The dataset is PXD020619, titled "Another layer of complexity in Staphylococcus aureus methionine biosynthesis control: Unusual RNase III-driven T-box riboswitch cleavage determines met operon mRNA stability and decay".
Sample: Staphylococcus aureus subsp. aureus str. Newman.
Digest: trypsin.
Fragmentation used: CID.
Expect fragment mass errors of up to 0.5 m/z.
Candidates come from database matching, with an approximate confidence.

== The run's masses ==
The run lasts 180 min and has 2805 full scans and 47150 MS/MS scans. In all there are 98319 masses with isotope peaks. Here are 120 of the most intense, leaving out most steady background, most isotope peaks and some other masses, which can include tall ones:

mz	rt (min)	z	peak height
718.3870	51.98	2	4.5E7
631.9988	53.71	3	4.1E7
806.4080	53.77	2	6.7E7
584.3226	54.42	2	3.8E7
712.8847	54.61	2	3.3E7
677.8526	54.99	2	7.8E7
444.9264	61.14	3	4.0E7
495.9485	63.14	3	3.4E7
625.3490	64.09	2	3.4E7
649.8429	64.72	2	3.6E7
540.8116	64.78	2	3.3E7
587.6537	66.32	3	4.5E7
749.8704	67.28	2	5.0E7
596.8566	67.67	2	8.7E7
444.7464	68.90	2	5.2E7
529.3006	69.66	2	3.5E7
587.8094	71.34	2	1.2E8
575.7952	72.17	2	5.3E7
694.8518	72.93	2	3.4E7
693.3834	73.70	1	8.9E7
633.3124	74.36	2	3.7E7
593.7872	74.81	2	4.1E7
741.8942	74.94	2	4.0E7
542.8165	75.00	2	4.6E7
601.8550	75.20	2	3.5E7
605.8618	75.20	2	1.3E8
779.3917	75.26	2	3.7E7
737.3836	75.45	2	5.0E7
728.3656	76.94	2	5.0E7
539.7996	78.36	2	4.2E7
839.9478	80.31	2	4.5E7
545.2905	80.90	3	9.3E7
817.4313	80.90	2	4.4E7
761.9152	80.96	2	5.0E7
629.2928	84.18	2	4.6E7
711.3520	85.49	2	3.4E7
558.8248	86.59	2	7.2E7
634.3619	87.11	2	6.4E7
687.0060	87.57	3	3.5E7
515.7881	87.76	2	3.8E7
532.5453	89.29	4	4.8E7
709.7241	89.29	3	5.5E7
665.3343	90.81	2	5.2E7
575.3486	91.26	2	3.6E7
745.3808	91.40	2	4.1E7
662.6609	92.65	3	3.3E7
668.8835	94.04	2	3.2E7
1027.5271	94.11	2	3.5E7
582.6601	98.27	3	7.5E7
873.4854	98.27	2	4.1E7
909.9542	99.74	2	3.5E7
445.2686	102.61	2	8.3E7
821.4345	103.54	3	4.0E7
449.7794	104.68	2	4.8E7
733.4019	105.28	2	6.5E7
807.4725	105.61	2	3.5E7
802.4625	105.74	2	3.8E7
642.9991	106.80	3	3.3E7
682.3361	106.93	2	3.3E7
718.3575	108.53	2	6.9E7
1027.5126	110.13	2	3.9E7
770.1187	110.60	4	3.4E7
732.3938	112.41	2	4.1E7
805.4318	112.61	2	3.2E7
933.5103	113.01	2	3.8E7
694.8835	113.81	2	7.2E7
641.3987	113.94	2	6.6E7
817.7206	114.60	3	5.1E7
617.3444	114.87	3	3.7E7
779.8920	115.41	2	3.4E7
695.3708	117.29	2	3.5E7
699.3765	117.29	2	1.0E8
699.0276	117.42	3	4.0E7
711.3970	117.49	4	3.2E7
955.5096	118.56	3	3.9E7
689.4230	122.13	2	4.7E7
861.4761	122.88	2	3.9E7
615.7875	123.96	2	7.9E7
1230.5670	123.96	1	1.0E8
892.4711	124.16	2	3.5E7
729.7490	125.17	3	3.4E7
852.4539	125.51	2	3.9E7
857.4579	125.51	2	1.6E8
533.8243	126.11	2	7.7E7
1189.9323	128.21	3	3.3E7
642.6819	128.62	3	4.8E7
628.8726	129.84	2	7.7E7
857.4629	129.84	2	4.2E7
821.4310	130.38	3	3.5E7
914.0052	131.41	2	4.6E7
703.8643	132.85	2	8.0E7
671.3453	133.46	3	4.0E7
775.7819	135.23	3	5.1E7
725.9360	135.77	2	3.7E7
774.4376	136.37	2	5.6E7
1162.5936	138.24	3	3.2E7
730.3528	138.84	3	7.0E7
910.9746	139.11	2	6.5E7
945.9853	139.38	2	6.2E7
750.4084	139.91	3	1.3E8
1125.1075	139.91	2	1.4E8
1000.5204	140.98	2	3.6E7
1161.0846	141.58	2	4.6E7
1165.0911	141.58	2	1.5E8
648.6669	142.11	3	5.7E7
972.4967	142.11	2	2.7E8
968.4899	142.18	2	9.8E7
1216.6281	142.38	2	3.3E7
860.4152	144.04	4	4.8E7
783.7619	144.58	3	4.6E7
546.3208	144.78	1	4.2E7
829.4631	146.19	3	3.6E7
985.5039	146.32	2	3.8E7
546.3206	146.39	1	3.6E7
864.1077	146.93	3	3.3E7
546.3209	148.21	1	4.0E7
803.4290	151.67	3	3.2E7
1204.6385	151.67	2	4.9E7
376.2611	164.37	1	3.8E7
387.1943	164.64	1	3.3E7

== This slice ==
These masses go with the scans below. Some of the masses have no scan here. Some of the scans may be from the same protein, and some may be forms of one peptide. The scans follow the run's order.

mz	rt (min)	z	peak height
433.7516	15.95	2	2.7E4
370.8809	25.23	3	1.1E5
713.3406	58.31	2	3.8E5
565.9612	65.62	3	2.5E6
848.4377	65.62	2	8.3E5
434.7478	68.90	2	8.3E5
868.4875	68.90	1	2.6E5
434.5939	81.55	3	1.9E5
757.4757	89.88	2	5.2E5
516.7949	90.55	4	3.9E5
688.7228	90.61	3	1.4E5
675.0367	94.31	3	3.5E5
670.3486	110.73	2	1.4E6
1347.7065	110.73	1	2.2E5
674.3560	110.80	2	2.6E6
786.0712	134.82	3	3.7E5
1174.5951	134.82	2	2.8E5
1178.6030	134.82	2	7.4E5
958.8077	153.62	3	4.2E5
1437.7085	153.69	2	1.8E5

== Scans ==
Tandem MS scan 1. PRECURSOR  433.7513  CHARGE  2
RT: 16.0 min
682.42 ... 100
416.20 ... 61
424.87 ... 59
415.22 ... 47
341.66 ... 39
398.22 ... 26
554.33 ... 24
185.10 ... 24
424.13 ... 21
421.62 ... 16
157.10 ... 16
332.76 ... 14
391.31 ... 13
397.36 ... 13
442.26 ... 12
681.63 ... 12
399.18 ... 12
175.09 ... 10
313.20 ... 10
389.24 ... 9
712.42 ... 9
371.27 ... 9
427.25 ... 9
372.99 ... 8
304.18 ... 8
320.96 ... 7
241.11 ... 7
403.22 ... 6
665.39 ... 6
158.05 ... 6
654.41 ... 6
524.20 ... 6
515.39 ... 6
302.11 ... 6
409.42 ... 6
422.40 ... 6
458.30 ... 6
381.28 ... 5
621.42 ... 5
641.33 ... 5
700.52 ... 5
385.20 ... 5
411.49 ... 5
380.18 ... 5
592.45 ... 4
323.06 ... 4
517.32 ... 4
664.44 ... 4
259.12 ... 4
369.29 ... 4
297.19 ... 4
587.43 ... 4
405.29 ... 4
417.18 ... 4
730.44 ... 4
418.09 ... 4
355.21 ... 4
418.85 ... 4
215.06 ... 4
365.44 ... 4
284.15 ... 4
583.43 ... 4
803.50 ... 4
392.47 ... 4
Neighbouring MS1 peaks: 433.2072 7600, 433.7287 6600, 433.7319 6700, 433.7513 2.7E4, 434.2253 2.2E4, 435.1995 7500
Ranking:
  R(+10.01)LESSVR(+10.01) (99%)
Source protein: Putative competence-damage inducible protein (cinA, A0A0H3K8B0)
Assigned peaks: 185.10 -> y1, 284.15 -> y2, 341.66 -> b6^2 or y6-H2O^2, 371.27 -> y3, 381.28 -> a3, 391.31 -> b3-H2O, 392.47 -> b3-H2O+i, 409.42 -> b3, 424.87 -> prec-H2O^2, 458.30 -> y4, 583.43 -> b5, 587.43 -> y5, 664.44 -> b6-H2O, 665.39 -> b6-NH3, 682.42 -> b6, 700.52 -> y6

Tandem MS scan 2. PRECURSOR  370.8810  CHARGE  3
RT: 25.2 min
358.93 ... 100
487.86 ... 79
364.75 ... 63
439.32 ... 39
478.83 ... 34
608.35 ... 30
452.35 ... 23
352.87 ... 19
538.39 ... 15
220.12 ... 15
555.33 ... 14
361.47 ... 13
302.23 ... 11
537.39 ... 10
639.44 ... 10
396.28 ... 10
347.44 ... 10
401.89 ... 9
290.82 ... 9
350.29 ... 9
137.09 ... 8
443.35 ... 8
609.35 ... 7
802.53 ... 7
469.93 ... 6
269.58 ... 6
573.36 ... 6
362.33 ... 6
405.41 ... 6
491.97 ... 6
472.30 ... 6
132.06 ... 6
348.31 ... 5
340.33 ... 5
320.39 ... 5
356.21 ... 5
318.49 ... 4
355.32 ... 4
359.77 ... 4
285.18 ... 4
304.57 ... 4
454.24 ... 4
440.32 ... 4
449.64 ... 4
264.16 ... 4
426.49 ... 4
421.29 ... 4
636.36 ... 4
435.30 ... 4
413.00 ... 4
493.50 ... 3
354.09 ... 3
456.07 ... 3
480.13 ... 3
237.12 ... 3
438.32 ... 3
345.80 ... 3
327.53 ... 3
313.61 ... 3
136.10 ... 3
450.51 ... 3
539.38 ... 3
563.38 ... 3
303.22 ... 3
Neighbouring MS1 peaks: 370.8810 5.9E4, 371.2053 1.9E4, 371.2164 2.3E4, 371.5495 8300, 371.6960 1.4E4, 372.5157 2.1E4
Ranking:
  K(+8.01)ATYTVHFK(+8.01) (99%)
Source protein: 65 kDa membrane protein (NWMN_1872, A6QIG2) (or a close relative)
Assigned peaks: 136.10 -> imm. Y, 137.09 -> y1-H2O, 220.12 -> y3^2, 285.18 -> y2-NH3, 302.23 -> y2, 320.39 -> y5^2, 364.75 -> prec-H2O^3, 396.28 -> b7-H2O^2, 401.89 -> y6^2, 405.41 -> b7^2, 421.29 -> y3-H2O, 439.32 -> y3, 440.32 -> y3+i, 452.35 -> y7^2, 472.30 -> b4, 478.83 -> b8^2, 487.86 -> y8^2, 538.39 -> y4, 539.38 -> y4+i, 555.33 -> b5-H2O, 573.36 -> b5, 639.44 -> y5, 802.53 -> y6

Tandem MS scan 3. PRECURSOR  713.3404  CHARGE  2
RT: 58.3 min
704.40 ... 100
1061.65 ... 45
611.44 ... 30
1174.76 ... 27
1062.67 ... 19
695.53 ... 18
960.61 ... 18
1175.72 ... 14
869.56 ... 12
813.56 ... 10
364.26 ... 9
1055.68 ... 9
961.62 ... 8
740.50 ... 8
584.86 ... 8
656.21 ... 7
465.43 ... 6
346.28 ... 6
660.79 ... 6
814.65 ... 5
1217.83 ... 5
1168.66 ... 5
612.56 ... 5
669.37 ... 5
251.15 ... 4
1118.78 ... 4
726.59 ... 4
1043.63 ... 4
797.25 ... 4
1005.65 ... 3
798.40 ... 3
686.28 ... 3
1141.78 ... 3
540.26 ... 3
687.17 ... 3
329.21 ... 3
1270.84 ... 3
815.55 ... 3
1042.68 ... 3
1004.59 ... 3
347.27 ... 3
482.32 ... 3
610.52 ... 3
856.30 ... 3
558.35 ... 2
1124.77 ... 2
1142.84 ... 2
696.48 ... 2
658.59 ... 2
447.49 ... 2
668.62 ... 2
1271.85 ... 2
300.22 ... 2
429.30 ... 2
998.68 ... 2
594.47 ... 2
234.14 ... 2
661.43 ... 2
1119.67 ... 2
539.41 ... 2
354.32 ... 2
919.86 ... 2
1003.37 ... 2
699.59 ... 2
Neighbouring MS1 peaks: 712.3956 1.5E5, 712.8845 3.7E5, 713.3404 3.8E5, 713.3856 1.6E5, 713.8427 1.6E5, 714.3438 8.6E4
Ranking:
  QELGEEEPELSR(+10.01) (99%)
Source protein: Uncharacterized protein (NWMN_0946, A0A0H3KC30)
Assigned peaks: 540.26 -> b5-NH3, 584.86 -> y10^2, 611.44 -> y5, 612.56 -> y5+i, 669.37 -> b6-NH3, 686.28 -> b6, 704.40 -> prec-H2O^2, 740.50 -> y6, 869.56 -> y7, 1055.68 -> y9, 1168.66 -> y10

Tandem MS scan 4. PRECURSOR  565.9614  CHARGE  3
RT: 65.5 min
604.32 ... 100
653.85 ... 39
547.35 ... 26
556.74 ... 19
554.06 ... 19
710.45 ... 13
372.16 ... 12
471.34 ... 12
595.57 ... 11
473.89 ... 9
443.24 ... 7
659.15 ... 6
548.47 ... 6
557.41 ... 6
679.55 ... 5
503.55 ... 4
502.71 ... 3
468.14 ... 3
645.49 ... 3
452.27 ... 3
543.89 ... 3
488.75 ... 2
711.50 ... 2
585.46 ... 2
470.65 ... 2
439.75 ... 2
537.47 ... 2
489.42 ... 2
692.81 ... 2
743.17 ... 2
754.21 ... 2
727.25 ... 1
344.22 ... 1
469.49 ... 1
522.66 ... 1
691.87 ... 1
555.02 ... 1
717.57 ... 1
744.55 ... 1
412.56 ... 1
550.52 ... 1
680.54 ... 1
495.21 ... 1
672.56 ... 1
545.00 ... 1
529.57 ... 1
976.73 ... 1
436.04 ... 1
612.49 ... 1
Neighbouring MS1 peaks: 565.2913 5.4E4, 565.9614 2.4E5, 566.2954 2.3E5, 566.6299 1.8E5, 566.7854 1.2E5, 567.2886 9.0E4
Ranking:
  EFLVNSQDEEIAK(+8.01)R(+10.01) (90%)
Source protein: Peptide deformylase (def, P68826)
Assigned peaks: 372.16 -> b3-H2O, 471.34 -> b4-H2O, 473.89 -> y12^3, 547.35 -> y9^2, 604.32 -> y10^2, 653.85 -> y11^2, 679.55 -> b12-H2O^2, 710.45 -> y12^2

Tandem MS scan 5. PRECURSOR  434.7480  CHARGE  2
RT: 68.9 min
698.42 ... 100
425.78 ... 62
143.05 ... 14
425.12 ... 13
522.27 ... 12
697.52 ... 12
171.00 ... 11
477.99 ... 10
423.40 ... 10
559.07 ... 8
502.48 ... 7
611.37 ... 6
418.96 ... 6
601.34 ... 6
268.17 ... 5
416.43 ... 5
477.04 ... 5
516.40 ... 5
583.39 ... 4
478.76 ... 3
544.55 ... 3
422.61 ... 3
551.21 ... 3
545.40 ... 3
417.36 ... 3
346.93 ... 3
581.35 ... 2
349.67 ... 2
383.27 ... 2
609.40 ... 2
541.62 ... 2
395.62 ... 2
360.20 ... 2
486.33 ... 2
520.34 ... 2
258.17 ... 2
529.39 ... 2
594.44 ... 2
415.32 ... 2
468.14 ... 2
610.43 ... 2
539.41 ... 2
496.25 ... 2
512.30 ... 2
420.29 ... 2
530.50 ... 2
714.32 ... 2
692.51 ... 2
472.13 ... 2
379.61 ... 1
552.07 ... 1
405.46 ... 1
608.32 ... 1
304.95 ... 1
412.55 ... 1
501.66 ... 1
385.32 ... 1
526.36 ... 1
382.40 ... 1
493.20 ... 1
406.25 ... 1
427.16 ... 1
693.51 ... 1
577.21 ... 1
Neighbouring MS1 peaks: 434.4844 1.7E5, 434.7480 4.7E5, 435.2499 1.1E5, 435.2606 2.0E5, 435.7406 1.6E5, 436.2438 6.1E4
Ranking:
  GISDLDLK(+8.01) (99%)
Source protein: 65 kDa membrane protein (NWMN_1872, A6QIG2) (or a close relative)
Assigned peaks: 143.05 -> a2, 171.00 -> b2, 268.17 -> y2, 349.67 -> y6^2, 383.27 -> y3, 425.78 -> prec-H2O^2, 583.39 -> b6-H2O, 601.34 -> b6, 611.37 -> y5, 698.42 -> y6

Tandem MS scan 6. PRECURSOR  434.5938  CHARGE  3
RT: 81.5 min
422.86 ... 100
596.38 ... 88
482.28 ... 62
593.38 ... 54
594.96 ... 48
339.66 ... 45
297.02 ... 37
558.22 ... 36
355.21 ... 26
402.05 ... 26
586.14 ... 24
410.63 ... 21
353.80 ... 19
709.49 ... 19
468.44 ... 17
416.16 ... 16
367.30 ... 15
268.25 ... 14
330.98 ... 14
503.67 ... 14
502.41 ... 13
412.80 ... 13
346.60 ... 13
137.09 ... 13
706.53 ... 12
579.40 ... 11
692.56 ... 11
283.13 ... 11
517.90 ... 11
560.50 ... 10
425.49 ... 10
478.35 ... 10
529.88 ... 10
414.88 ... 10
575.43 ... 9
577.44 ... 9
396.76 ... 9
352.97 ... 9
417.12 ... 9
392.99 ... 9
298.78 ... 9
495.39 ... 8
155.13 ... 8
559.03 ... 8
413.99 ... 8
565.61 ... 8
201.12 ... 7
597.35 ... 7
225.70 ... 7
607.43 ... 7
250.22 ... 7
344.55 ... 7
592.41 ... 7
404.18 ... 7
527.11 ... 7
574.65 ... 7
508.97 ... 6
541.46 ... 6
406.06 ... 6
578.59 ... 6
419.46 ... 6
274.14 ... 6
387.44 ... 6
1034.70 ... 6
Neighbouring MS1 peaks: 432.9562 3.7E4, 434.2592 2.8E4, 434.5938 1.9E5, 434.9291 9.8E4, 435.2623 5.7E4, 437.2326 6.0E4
Ranking:
  LK(+8.01)EVDLNDVLK(+8.01) (99%)
Source protein: Putative competence-damage inducible protein (cinA, A0A0H3K8B0)
Assigned peaks: 137.09 -> y1-H2O, 155.13 -> y1, 268.25 -> y2, 297.02 -> b5^2, 298.78 -> y5^2, 353.80 -> b6^2, 355.21 -> y6^2, 367.30 -> y3, 410.63 -> b7^2, 412.80 -> y7^2, 468.44 -> b8^2, 478.35 -> b4, 482.28 -> y4, 508.97 -> b9-H2O^2, 517.90 -> b9^2 or y9-H2O^2, 527.11 -> y9^2, 574.65 -> b10^2, 579.40 -> y5-NH3, 593.38 -> b5, 594.96 -> y10^2, 596.38 -> y5, 597.35 -> y5+i, 706.53 -> b6, 709.49 -> y6

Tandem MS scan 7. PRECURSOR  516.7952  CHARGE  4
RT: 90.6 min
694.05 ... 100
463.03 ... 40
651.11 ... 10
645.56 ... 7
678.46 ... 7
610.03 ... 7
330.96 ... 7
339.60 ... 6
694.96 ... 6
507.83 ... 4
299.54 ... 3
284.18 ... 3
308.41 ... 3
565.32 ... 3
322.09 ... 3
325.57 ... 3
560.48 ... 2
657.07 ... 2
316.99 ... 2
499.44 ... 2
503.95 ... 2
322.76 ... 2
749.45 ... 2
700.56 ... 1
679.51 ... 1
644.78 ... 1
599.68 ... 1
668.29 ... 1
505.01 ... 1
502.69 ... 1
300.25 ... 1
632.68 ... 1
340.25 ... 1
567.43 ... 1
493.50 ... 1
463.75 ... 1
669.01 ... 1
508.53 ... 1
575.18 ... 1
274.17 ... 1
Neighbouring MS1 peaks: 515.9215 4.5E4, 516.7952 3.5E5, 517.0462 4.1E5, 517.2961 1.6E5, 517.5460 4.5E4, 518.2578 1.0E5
Ranking:
  IK(+8.01)NEGQPAVDAWLETLK(+8.01)K(+8.01) (99%)
Source protein: Oligopeptidase F (pepF, A0A0H3KGB8)
Assigned peaks: 339.60 -> b6^2, 463.03 -> y12^3, 560.48 -> y9^2, 610.03 -> y10^2, 645.56 -> y11^2, 651.11 -> y17^3 or b12-NH3^2, 678.46 -> b6, 679.51 -> b6+i, 694.05 -> y12^2

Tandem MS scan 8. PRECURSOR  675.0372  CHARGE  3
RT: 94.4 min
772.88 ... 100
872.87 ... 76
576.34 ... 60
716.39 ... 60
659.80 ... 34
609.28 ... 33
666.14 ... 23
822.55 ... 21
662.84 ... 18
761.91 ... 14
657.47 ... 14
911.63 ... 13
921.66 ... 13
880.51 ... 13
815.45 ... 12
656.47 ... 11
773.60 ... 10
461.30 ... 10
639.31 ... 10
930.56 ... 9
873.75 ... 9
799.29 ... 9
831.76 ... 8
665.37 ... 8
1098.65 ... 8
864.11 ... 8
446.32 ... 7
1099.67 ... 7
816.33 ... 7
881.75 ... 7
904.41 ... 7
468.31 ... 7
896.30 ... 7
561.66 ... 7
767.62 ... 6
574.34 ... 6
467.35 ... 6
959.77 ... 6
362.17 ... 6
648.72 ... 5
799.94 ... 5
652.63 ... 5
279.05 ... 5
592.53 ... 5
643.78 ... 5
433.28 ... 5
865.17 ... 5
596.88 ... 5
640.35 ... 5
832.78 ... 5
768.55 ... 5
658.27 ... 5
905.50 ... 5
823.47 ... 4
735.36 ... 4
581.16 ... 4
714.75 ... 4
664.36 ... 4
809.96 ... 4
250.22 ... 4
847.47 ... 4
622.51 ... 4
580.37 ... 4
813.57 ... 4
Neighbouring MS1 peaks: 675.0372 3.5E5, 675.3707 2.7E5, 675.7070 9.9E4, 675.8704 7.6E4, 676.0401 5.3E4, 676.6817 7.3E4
Ranking:
  YDTVILTGGLGPTK(+8.01)DDLTK(+8.01) (99%)
Source protein: Putative competence-damage inducible protein (cinA, A0A0H3K8B0)
Assigned peaks: 279.05 -> b2, 362.17 -> b3-H2O, 574.34 -> b5-H2O, 609.28 -> y12^2, 659.80 -> y13^2, 716.39 -> y14^2, 735.36 -> y6, 772.88 -> y15^2, 822.55 -> y16^2, 872.87 -> y17^2, 921.66 -> y18-H2O^2, 930.56 -> y18^2

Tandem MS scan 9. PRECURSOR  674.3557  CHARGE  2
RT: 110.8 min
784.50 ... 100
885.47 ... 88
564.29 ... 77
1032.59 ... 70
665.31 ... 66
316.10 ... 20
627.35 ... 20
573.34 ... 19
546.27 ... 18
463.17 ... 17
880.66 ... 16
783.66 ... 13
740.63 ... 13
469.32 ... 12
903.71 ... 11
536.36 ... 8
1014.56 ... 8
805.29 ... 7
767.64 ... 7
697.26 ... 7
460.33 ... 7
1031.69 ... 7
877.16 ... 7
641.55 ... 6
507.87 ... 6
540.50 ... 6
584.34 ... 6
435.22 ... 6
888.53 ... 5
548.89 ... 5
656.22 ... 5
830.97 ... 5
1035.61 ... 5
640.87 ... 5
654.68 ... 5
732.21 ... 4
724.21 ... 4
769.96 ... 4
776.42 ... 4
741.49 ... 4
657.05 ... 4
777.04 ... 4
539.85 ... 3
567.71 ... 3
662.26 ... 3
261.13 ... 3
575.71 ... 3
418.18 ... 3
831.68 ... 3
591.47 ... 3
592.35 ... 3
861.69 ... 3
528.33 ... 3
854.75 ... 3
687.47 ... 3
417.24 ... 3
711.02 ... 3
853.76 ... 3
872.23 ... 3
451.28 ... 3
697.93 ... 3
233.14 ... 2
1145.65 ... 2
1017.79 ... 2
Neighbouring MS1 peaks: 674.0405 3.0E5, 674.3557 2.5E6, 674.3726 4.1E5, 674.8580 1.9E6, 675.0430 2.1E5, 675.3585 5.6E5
Ranking:
  SDIFTPNLFSAK(+8.01) (99%)
Source protein: 65 kDa membrane protein (NWMN_1872, A6QIG2) (or a close relative)
Assigned peaks: 316.10 -> b3, 435.22 -> a4, 460.33 -> y4, 463.17 -> b4, 536.36 -> a5, 546.27 -> b5-H2O, 564.29 -> b5, 573.34 -> y5, 665.31 -> prec-H2O^2, 687.47 -> y6, 784.50 -> y7, 885.47 -> y8, 888.53 -> b8, 1014.56 -> y9-H2O, 1032.59 -> y9, 1035.61 -> b9, 1145.65 -> y10

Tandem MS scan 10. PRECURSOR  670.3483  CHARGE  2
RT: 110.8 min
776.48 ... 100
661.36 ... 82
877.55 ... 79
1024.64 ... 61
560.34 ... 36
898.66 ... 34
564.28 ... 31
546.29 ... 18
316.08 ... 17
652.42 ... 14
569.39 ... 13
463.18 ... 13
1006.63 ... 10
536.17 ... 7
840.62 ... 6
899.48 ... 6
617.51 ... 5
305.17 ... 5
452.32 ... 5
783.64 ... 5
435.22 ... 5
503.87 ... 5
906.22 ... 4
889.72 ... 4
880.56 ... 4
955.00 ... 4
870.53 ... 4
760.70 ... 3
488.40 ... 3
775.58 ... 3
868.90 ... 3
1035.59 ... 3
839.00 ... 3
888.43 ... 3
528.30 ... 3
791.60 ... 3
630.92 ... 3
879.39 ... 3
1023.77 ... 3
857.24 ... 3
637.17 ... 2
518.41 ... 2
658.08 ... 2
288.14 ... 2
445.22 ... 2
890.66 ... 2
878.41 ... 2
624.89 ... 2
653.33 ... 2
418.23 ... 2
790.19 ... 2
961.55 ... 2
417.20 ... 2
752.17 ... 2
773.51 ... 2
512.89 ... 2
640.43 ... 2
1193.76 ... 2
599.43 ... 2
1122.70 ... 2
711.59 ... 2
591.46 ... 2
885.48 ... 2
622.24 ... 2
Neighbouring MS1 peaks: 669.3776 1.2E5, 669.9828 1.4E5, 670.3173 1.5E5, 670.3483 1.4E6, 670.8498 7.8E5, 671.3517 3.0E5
Against scan 9, the neutral mass is about 8.01 Da lighter. Shared peaks include that scan's b3, b4, b5, b8 and b9. Shifted by that mass: that scan's y4 to 452.32, y7 to 776.48, y8 to 877.55, y9 to 1024.64.
Ranking:
  SDIFTPNLFSAK (99%)
Source protein: 65 kDa membrane protein (NWMN_1872, A6QIG2) (or a close relative)
Assigned peaks: 305.17 -> y3, 316.08 -> b3, 445.22 -> b4-H2O, 452.32 -> y4, 463.18 -> b4, 546.29 -> b5-H2O, 560.34 -> y10-H2O^2, 564.28 -> b5, 569.39 -> y10^2, 776.48 -> y7, 870.53 -> b8-H2O, 877.55 -> y8, 878.41 -> y8+i, 888.43 -> b8, 1006.63 -> y9-H2O, 1024.64 -> y9, 1035.59 -> b9

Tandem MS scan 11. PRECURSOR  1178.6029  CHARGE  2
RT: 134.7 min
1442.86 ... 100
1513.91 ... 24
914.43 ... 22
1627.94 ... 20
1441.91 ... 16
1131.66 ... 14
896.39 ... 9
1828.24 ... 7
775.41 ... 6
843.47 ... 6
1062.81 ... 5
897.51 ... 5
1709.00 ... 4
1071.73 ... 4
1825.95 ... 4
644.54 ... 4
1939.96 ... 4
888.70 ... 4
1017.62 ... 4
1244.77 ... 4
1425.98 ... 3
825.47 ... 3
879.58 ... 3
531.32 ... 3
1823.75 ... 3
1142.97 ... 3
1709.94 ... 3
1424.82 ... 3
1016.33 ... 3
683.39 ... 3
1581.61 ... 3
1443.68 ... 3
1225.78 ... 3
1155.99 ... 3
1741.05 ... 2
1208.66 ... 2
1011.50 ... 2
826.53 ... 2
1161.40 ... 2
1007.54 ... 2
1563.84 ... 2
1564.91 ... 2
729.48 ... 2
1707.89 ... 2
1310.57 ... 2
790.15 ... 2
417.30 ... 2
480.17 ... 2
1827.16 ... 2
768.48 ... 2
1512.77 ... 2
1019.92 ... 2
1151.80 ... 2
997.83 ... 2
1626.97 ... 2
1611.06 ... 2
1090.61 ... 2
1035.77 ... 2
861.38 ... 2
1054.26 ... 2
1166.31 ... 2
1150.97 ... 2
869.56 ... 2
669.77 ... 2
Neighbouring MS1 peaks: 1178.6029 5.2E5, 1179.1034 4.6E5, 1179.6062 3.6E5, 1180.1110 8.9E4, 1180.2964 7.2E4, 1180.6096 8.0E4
Ranking:
  VDQGESLNAPTLNEIMLNVYK(+8.01) (99%)
Source protein: Oligopeptidase F (pepF, A0A0H3KGB8)
Assigned peaks: 417.30 -> y3, 531.32 -> y4, 644.54 -> y5, 729.48 -> b7, 775.41 -> y6, 825.47 -> b8-H2O, 843.47 -> b8, 888.70 -> y7, 896.39 -> b9-H2O, 914.43 -> b9, 1007.54 -> y18^2, 1011.50 -> b10, 1017.62 -> y8, 1071.73 -> y19^2, 1131.66 -> y9, 1208.66 -> b12-NH3, 1225.78 -> b12, 1244.77 -> y10, 1424.82 -> y12-H2O, 1442.86 -> y12, 1443.68 -> y12+i, 1513.91 -> y13, 1563.84 -> b15-H2O, 1627.94 -> y14, 1741.05 -> y15, 1825.95 -> b17, 1939.96 -> b18

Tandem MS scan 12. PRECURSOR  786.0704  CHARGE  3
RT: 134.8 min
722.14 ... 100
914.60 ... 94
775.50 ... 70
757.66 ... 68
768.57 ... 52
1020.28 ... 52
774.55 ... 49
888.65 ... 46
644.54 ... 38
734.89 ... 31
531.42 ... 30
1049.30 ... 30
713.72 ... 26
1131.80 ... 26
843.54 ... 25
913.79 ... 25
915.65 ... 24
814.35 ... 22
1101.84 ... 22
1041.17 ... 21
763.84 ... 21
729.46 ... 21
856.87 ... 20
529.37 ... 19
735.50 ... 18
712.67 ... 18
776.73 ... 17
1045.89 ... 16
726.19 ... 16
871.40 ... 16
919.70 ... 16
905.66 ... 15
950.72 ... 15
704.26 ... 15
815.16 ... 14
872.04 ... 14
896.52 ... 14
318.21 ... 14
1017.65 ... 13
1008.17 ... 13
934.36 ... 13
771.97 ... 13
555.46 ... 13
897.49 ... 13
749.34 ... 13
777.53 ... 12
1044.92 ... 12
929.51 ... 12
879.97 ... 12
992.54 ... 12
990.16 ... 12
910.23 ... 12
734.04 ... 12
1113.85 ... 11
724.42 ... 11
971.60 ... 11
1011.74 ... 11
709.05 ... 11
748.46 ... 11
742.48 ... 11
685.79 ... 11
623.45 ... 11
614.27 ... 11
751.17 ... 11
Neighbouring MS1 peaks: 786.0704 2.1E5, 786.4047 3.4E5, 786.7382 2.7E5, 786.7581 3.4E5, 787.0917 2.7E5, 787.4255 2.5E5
The same neutral mass as scan 11, at another charge and at about the same time. The peaks in common include scan 11's b7, b8, y4, y5, y6, y7, y8 and y9.
Ranking:
  VDQGESLNAPTLNEIMLNVYK(+8.01) (99%)
Source protein: Oligopeptidase F (pepF, A0A0H3KGB8)
Assigned peaks: 318.21 -> y2, 529.37 -> b5, 531.42 -> y4, 644.54 -> y5, 722.14 -> y12^2, 729.46 -> b7, 734.89 -> b14^2, 757.66 -> y13^2, 775.50 -> y6, 843.54 -> b8, 871.40 -> y15^2, 888.65 -> y7, 896.52 -> b9-H2O, 913.79 -> b17^2, 914.60 -> b9 or y16^2, 1017.65 -> y8, 1020.28 -> b19^2, 1101.84 -> b20^2, 1131.80 -> y9

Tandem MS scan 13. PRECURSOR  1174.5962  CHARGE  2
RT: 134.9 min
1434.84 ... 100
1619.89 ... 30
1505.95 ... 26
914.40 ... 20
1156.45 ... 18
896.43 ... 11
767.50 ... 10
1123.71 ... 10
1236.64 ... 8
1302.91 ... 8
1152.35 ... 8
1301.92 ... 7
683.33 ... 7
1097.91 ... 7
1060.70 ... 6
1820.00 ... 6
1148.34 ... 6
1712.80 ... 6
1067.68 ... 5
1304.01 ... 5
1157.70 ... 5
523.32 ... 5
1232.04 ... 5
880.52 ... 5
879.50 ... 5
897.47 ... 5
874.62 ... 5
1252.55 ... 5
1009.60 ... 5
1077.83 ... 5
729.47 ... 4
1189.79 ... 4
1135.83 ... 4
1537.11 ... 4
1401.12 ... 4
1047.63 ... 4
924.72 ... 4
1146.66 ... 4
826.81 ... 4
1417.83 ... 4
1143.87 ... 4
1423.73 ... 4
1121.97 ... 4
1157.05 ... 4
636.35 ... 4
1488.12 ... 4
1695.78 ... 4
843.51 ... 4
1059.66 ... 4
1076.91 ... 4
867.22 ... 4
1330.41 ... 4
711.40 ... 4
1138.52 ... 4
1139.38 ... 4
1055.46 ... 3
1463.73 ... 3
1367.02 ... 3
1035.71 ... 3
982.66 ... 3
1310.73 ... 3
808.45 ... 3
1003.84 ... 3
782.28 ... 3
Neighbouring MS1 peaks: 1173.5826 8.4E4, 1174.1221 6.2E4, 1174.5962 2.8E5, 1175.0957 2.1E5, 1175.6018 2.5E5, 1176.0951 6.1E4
Relative to scan 12, the neutral mass is about 8.01 Da lighter. Shared peaks include scan 12's b7 and b8. Moved by the same mass: that scan's y4 to 523.32, y5 to 636.35, y6 to 767.50, y7 to 880.52, y8 to 1009.60.
Ranking:
  VDQGESLNAPTLNEIMLNVYK (99%)
Source protein: Oligopeptidase F (pepF, A0A0H3KGB8)
Assigned peaks: 523.32 -> y4, 636.35 -> y5, 711.40 -> b7-H2O, 729.47 -> b7, 767.50 -> y6, 843.51 -> b8, 880.52 -> y7, 896.43 -> b9-H2O, 914.40 -> b9, 1009.60 -> y8, 1067.68 -> y19^2, 1123.71 -> y9, 1236.64 -> y10, 1417.83 -> y12-NH3, 1434.84 -> y12, 1505.95 -> y13, 1619.89 -> y14, 1695.78 -> b16-NH3, 1712.80 -> b16, 1820.00 -> y16

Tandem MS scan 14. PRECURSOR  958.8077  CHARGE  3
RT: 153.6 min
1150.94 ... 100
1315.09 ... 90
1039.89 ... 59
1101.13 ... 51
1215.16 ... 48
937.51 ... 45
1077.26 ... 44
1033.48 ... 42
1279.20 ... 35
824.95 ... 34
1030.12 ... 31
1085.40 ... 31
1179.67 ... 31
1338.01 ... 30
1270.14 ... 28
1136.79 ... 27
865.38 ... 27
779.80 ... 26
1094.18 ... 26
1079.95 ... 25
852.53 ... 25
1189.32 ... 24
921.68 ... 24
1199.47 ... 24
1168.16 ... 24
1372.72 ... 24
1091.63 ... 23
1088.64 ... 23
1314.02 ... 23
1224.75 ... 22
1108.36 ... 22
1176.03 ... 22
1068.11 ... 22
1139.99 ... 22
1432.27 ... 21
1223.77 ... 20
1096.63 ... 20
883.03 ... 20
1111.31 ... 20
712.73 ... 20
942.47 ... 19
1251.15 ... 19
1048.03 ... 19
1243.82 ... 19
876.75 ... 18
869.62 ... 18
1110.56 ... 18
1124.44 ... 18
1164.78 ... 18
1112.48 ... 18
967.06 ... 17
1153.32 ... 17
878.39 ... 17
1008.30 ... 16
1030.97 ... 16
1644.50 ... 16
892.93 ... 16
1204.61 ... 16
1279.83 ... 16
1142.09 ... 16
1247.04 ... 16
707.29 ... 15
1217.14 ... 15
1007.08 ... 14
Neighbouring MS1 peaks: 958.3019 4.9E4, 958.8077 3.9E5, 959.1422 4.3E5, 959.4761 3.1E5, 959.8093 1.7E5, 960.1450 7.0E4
Ranking:
  STIQYISDLVDEVEK(+8.01)LTDEIEQANN (45%)
Source protein: Oligopeptidase F (pepF, A0A0H3KGB8), if the peptide is right
Assigned peaks: 865.38 -> b15^2, 878.39 -> y15^2, 921.68 -> b16^2, 1033.48 -> y9, 1085.40 -> y19^2, 1094.18 -> b19^2, 1150.94 -> b20^2, 1215.16 -> b21^2, 1270.14 -> b22-H2O^2, 1279.20 -> b22^2, 1315.09 -> b23^2

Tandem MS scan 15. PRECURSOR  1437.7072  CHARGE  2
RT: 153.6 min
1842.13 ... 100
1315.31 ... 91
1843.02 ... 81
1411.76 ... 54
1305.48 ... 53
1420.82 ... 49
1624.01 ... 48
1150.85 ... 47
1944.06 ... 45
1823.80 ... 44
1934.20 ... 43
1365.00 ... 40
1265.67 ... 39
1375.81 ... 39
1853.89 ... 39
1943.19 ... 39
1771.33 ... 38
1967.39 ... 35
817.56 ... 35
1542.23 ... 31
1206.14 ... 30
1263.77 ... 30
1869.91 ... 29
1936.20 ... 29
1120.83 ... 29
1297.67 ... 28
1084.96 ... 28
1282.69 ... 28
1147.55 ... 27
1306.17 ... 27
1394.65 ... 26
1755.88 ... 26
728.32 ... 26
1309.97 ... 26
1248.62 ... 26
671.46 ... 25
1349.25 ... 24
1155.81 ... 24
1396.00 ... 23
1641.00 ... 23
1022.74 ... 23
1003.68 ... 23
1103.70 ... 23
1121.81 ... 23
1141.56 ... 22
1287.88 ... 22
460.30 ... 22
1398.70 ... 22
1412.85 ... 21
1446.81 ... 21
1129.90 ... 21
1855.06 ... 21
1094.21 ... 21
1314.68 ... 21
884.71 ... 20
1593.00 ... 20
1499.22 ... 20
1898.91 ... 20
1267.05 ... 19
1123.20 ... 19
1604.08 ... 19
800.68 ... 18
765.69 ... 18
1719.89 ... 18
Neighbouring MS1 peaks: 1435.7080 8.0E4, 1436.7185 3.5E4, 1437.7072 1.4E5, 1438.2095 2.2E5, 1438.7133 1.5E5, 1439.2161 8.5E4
Ranking:
  STIQYISDLVDEVEK(+8.01)LTDEIEQANN (99%)
Source protein: Oligopeptidase F (pepF, A0A0H3KGB8)
Assigned peaks: 671.46 -> y6-NH3, 765.69 -> a7, 817.56 -> y7, 1003.68 -> b9-H2O, 1094.21 -> b19^2, 1103.70 -> b10-NH3, 1120.83 -> b10, 1121.81 -> b10+i, 1150.85 -> b20^2, 1282.69 -> y11, 1365.00 -> b12, 1411.76 -> y12, 1412.85 -> y12+i, 1446.81 -> b13-NH3, 1593.00 -> b14, 1842.13 -> b16, 1843.02 -> b16+i, 1853.89 -> y16, 1855.06 -> y16+i, 1943.19 -> b17, 1944.06 -> b17+i, 1967.39 -> y17

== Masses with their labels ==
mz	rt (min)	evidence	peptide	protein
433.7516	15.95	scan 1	R(+10.01)LESSVR(+10.01)	cinA
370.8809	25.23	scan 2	K(+8.01)ATYTVHFK(+8.01)	NWMN_1872 (or a close relative)
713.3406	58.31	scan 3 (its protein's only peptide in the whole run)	QELGEEEPELSR(+10.01)	Uncharacterized protein (A0A0H3KC30) (rests on one peptide)
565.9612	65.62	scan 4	EFLVNSQDEEIAK(+8.01)R(+10.01)	def
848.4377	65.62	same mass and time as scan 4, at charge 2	EFLVNSQDEEIAK(+8.01)R(+10.01)	def
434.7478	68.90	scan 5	GISDLDLK(+8.01)	NWMN_1872 (or a close relative)
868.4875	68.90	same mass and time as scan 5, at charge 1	GISDLDLK(+8.01)	NWMN_1872 (or a close relative)
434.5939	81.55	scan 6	LK(+8.01)EVDLNDVLK(+8.01)	cinA
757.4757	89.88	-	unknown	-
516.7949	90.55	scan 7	IK(+8.01)NEGQPAVDAWLETLK(+8.01)K(+8.01)	pepF
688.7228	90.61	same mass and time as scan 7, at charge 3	IK(+8.01)NEGQPAVDAWLETLK(+8.01)K(+8.01)	pepF
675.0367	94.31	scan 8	YDTVILTGGLGPTK(+8.01)DDLTK(+8.01)	cinA
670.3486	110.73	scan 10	SDIFTPNLFSAK	NWMN_1872 (or a close relative)
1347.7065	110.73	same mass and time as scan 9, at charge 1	SDIFTPNLFSAK(+8.01)	NWMN_1872 (or a close relative)
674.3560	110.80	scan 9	SDIFTPNLFSAK(+8.01)	NWMN_1872 (or a close relative)
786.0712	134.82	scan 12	VDQGESLNAPTLNEIMLNVYK(+8.01)	pepF
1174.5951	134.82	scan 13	VDQGESLNAPTLNEIMLNVYK	pepF
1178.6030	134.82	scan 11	VDQGESLNAPTLNEIMLNVYK(+8.01)	pepF
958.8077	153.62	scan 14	STIQYISDLVDEVEK(+8.01)LTDEIEQANN (only a guess)	pepF, if the peptide is right
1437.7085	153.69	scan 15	STIQYISDLVDEVEK(+8.01)LTDEIEQANN	pepF

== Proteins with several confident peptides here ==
- Scans 1, 6 and 8: 3 peptides of Putative competence-damage inducible protein (cinA, A0A0H3K8B0). These scans cover residues 48-54, 60-78 and 283-293 of its 383 residues.
- Scans 2, 5, 9 and 10: 3 peptides of 65 kDa membrane protein (NWMN_1872, A6QIG2). These scans cover residues 430-438, 524-531 and 554-565 of its 584 residues. Each could also come from a close relative.
- Scans 7, 11, 12, 13 and 15: 3 peptides of Oligopeptidase F (pepF, A0A0H3KGB8). These scans cover residues 472-492, 538-555 and 580-604 of its 604 residues. Scan 14 may belong here too.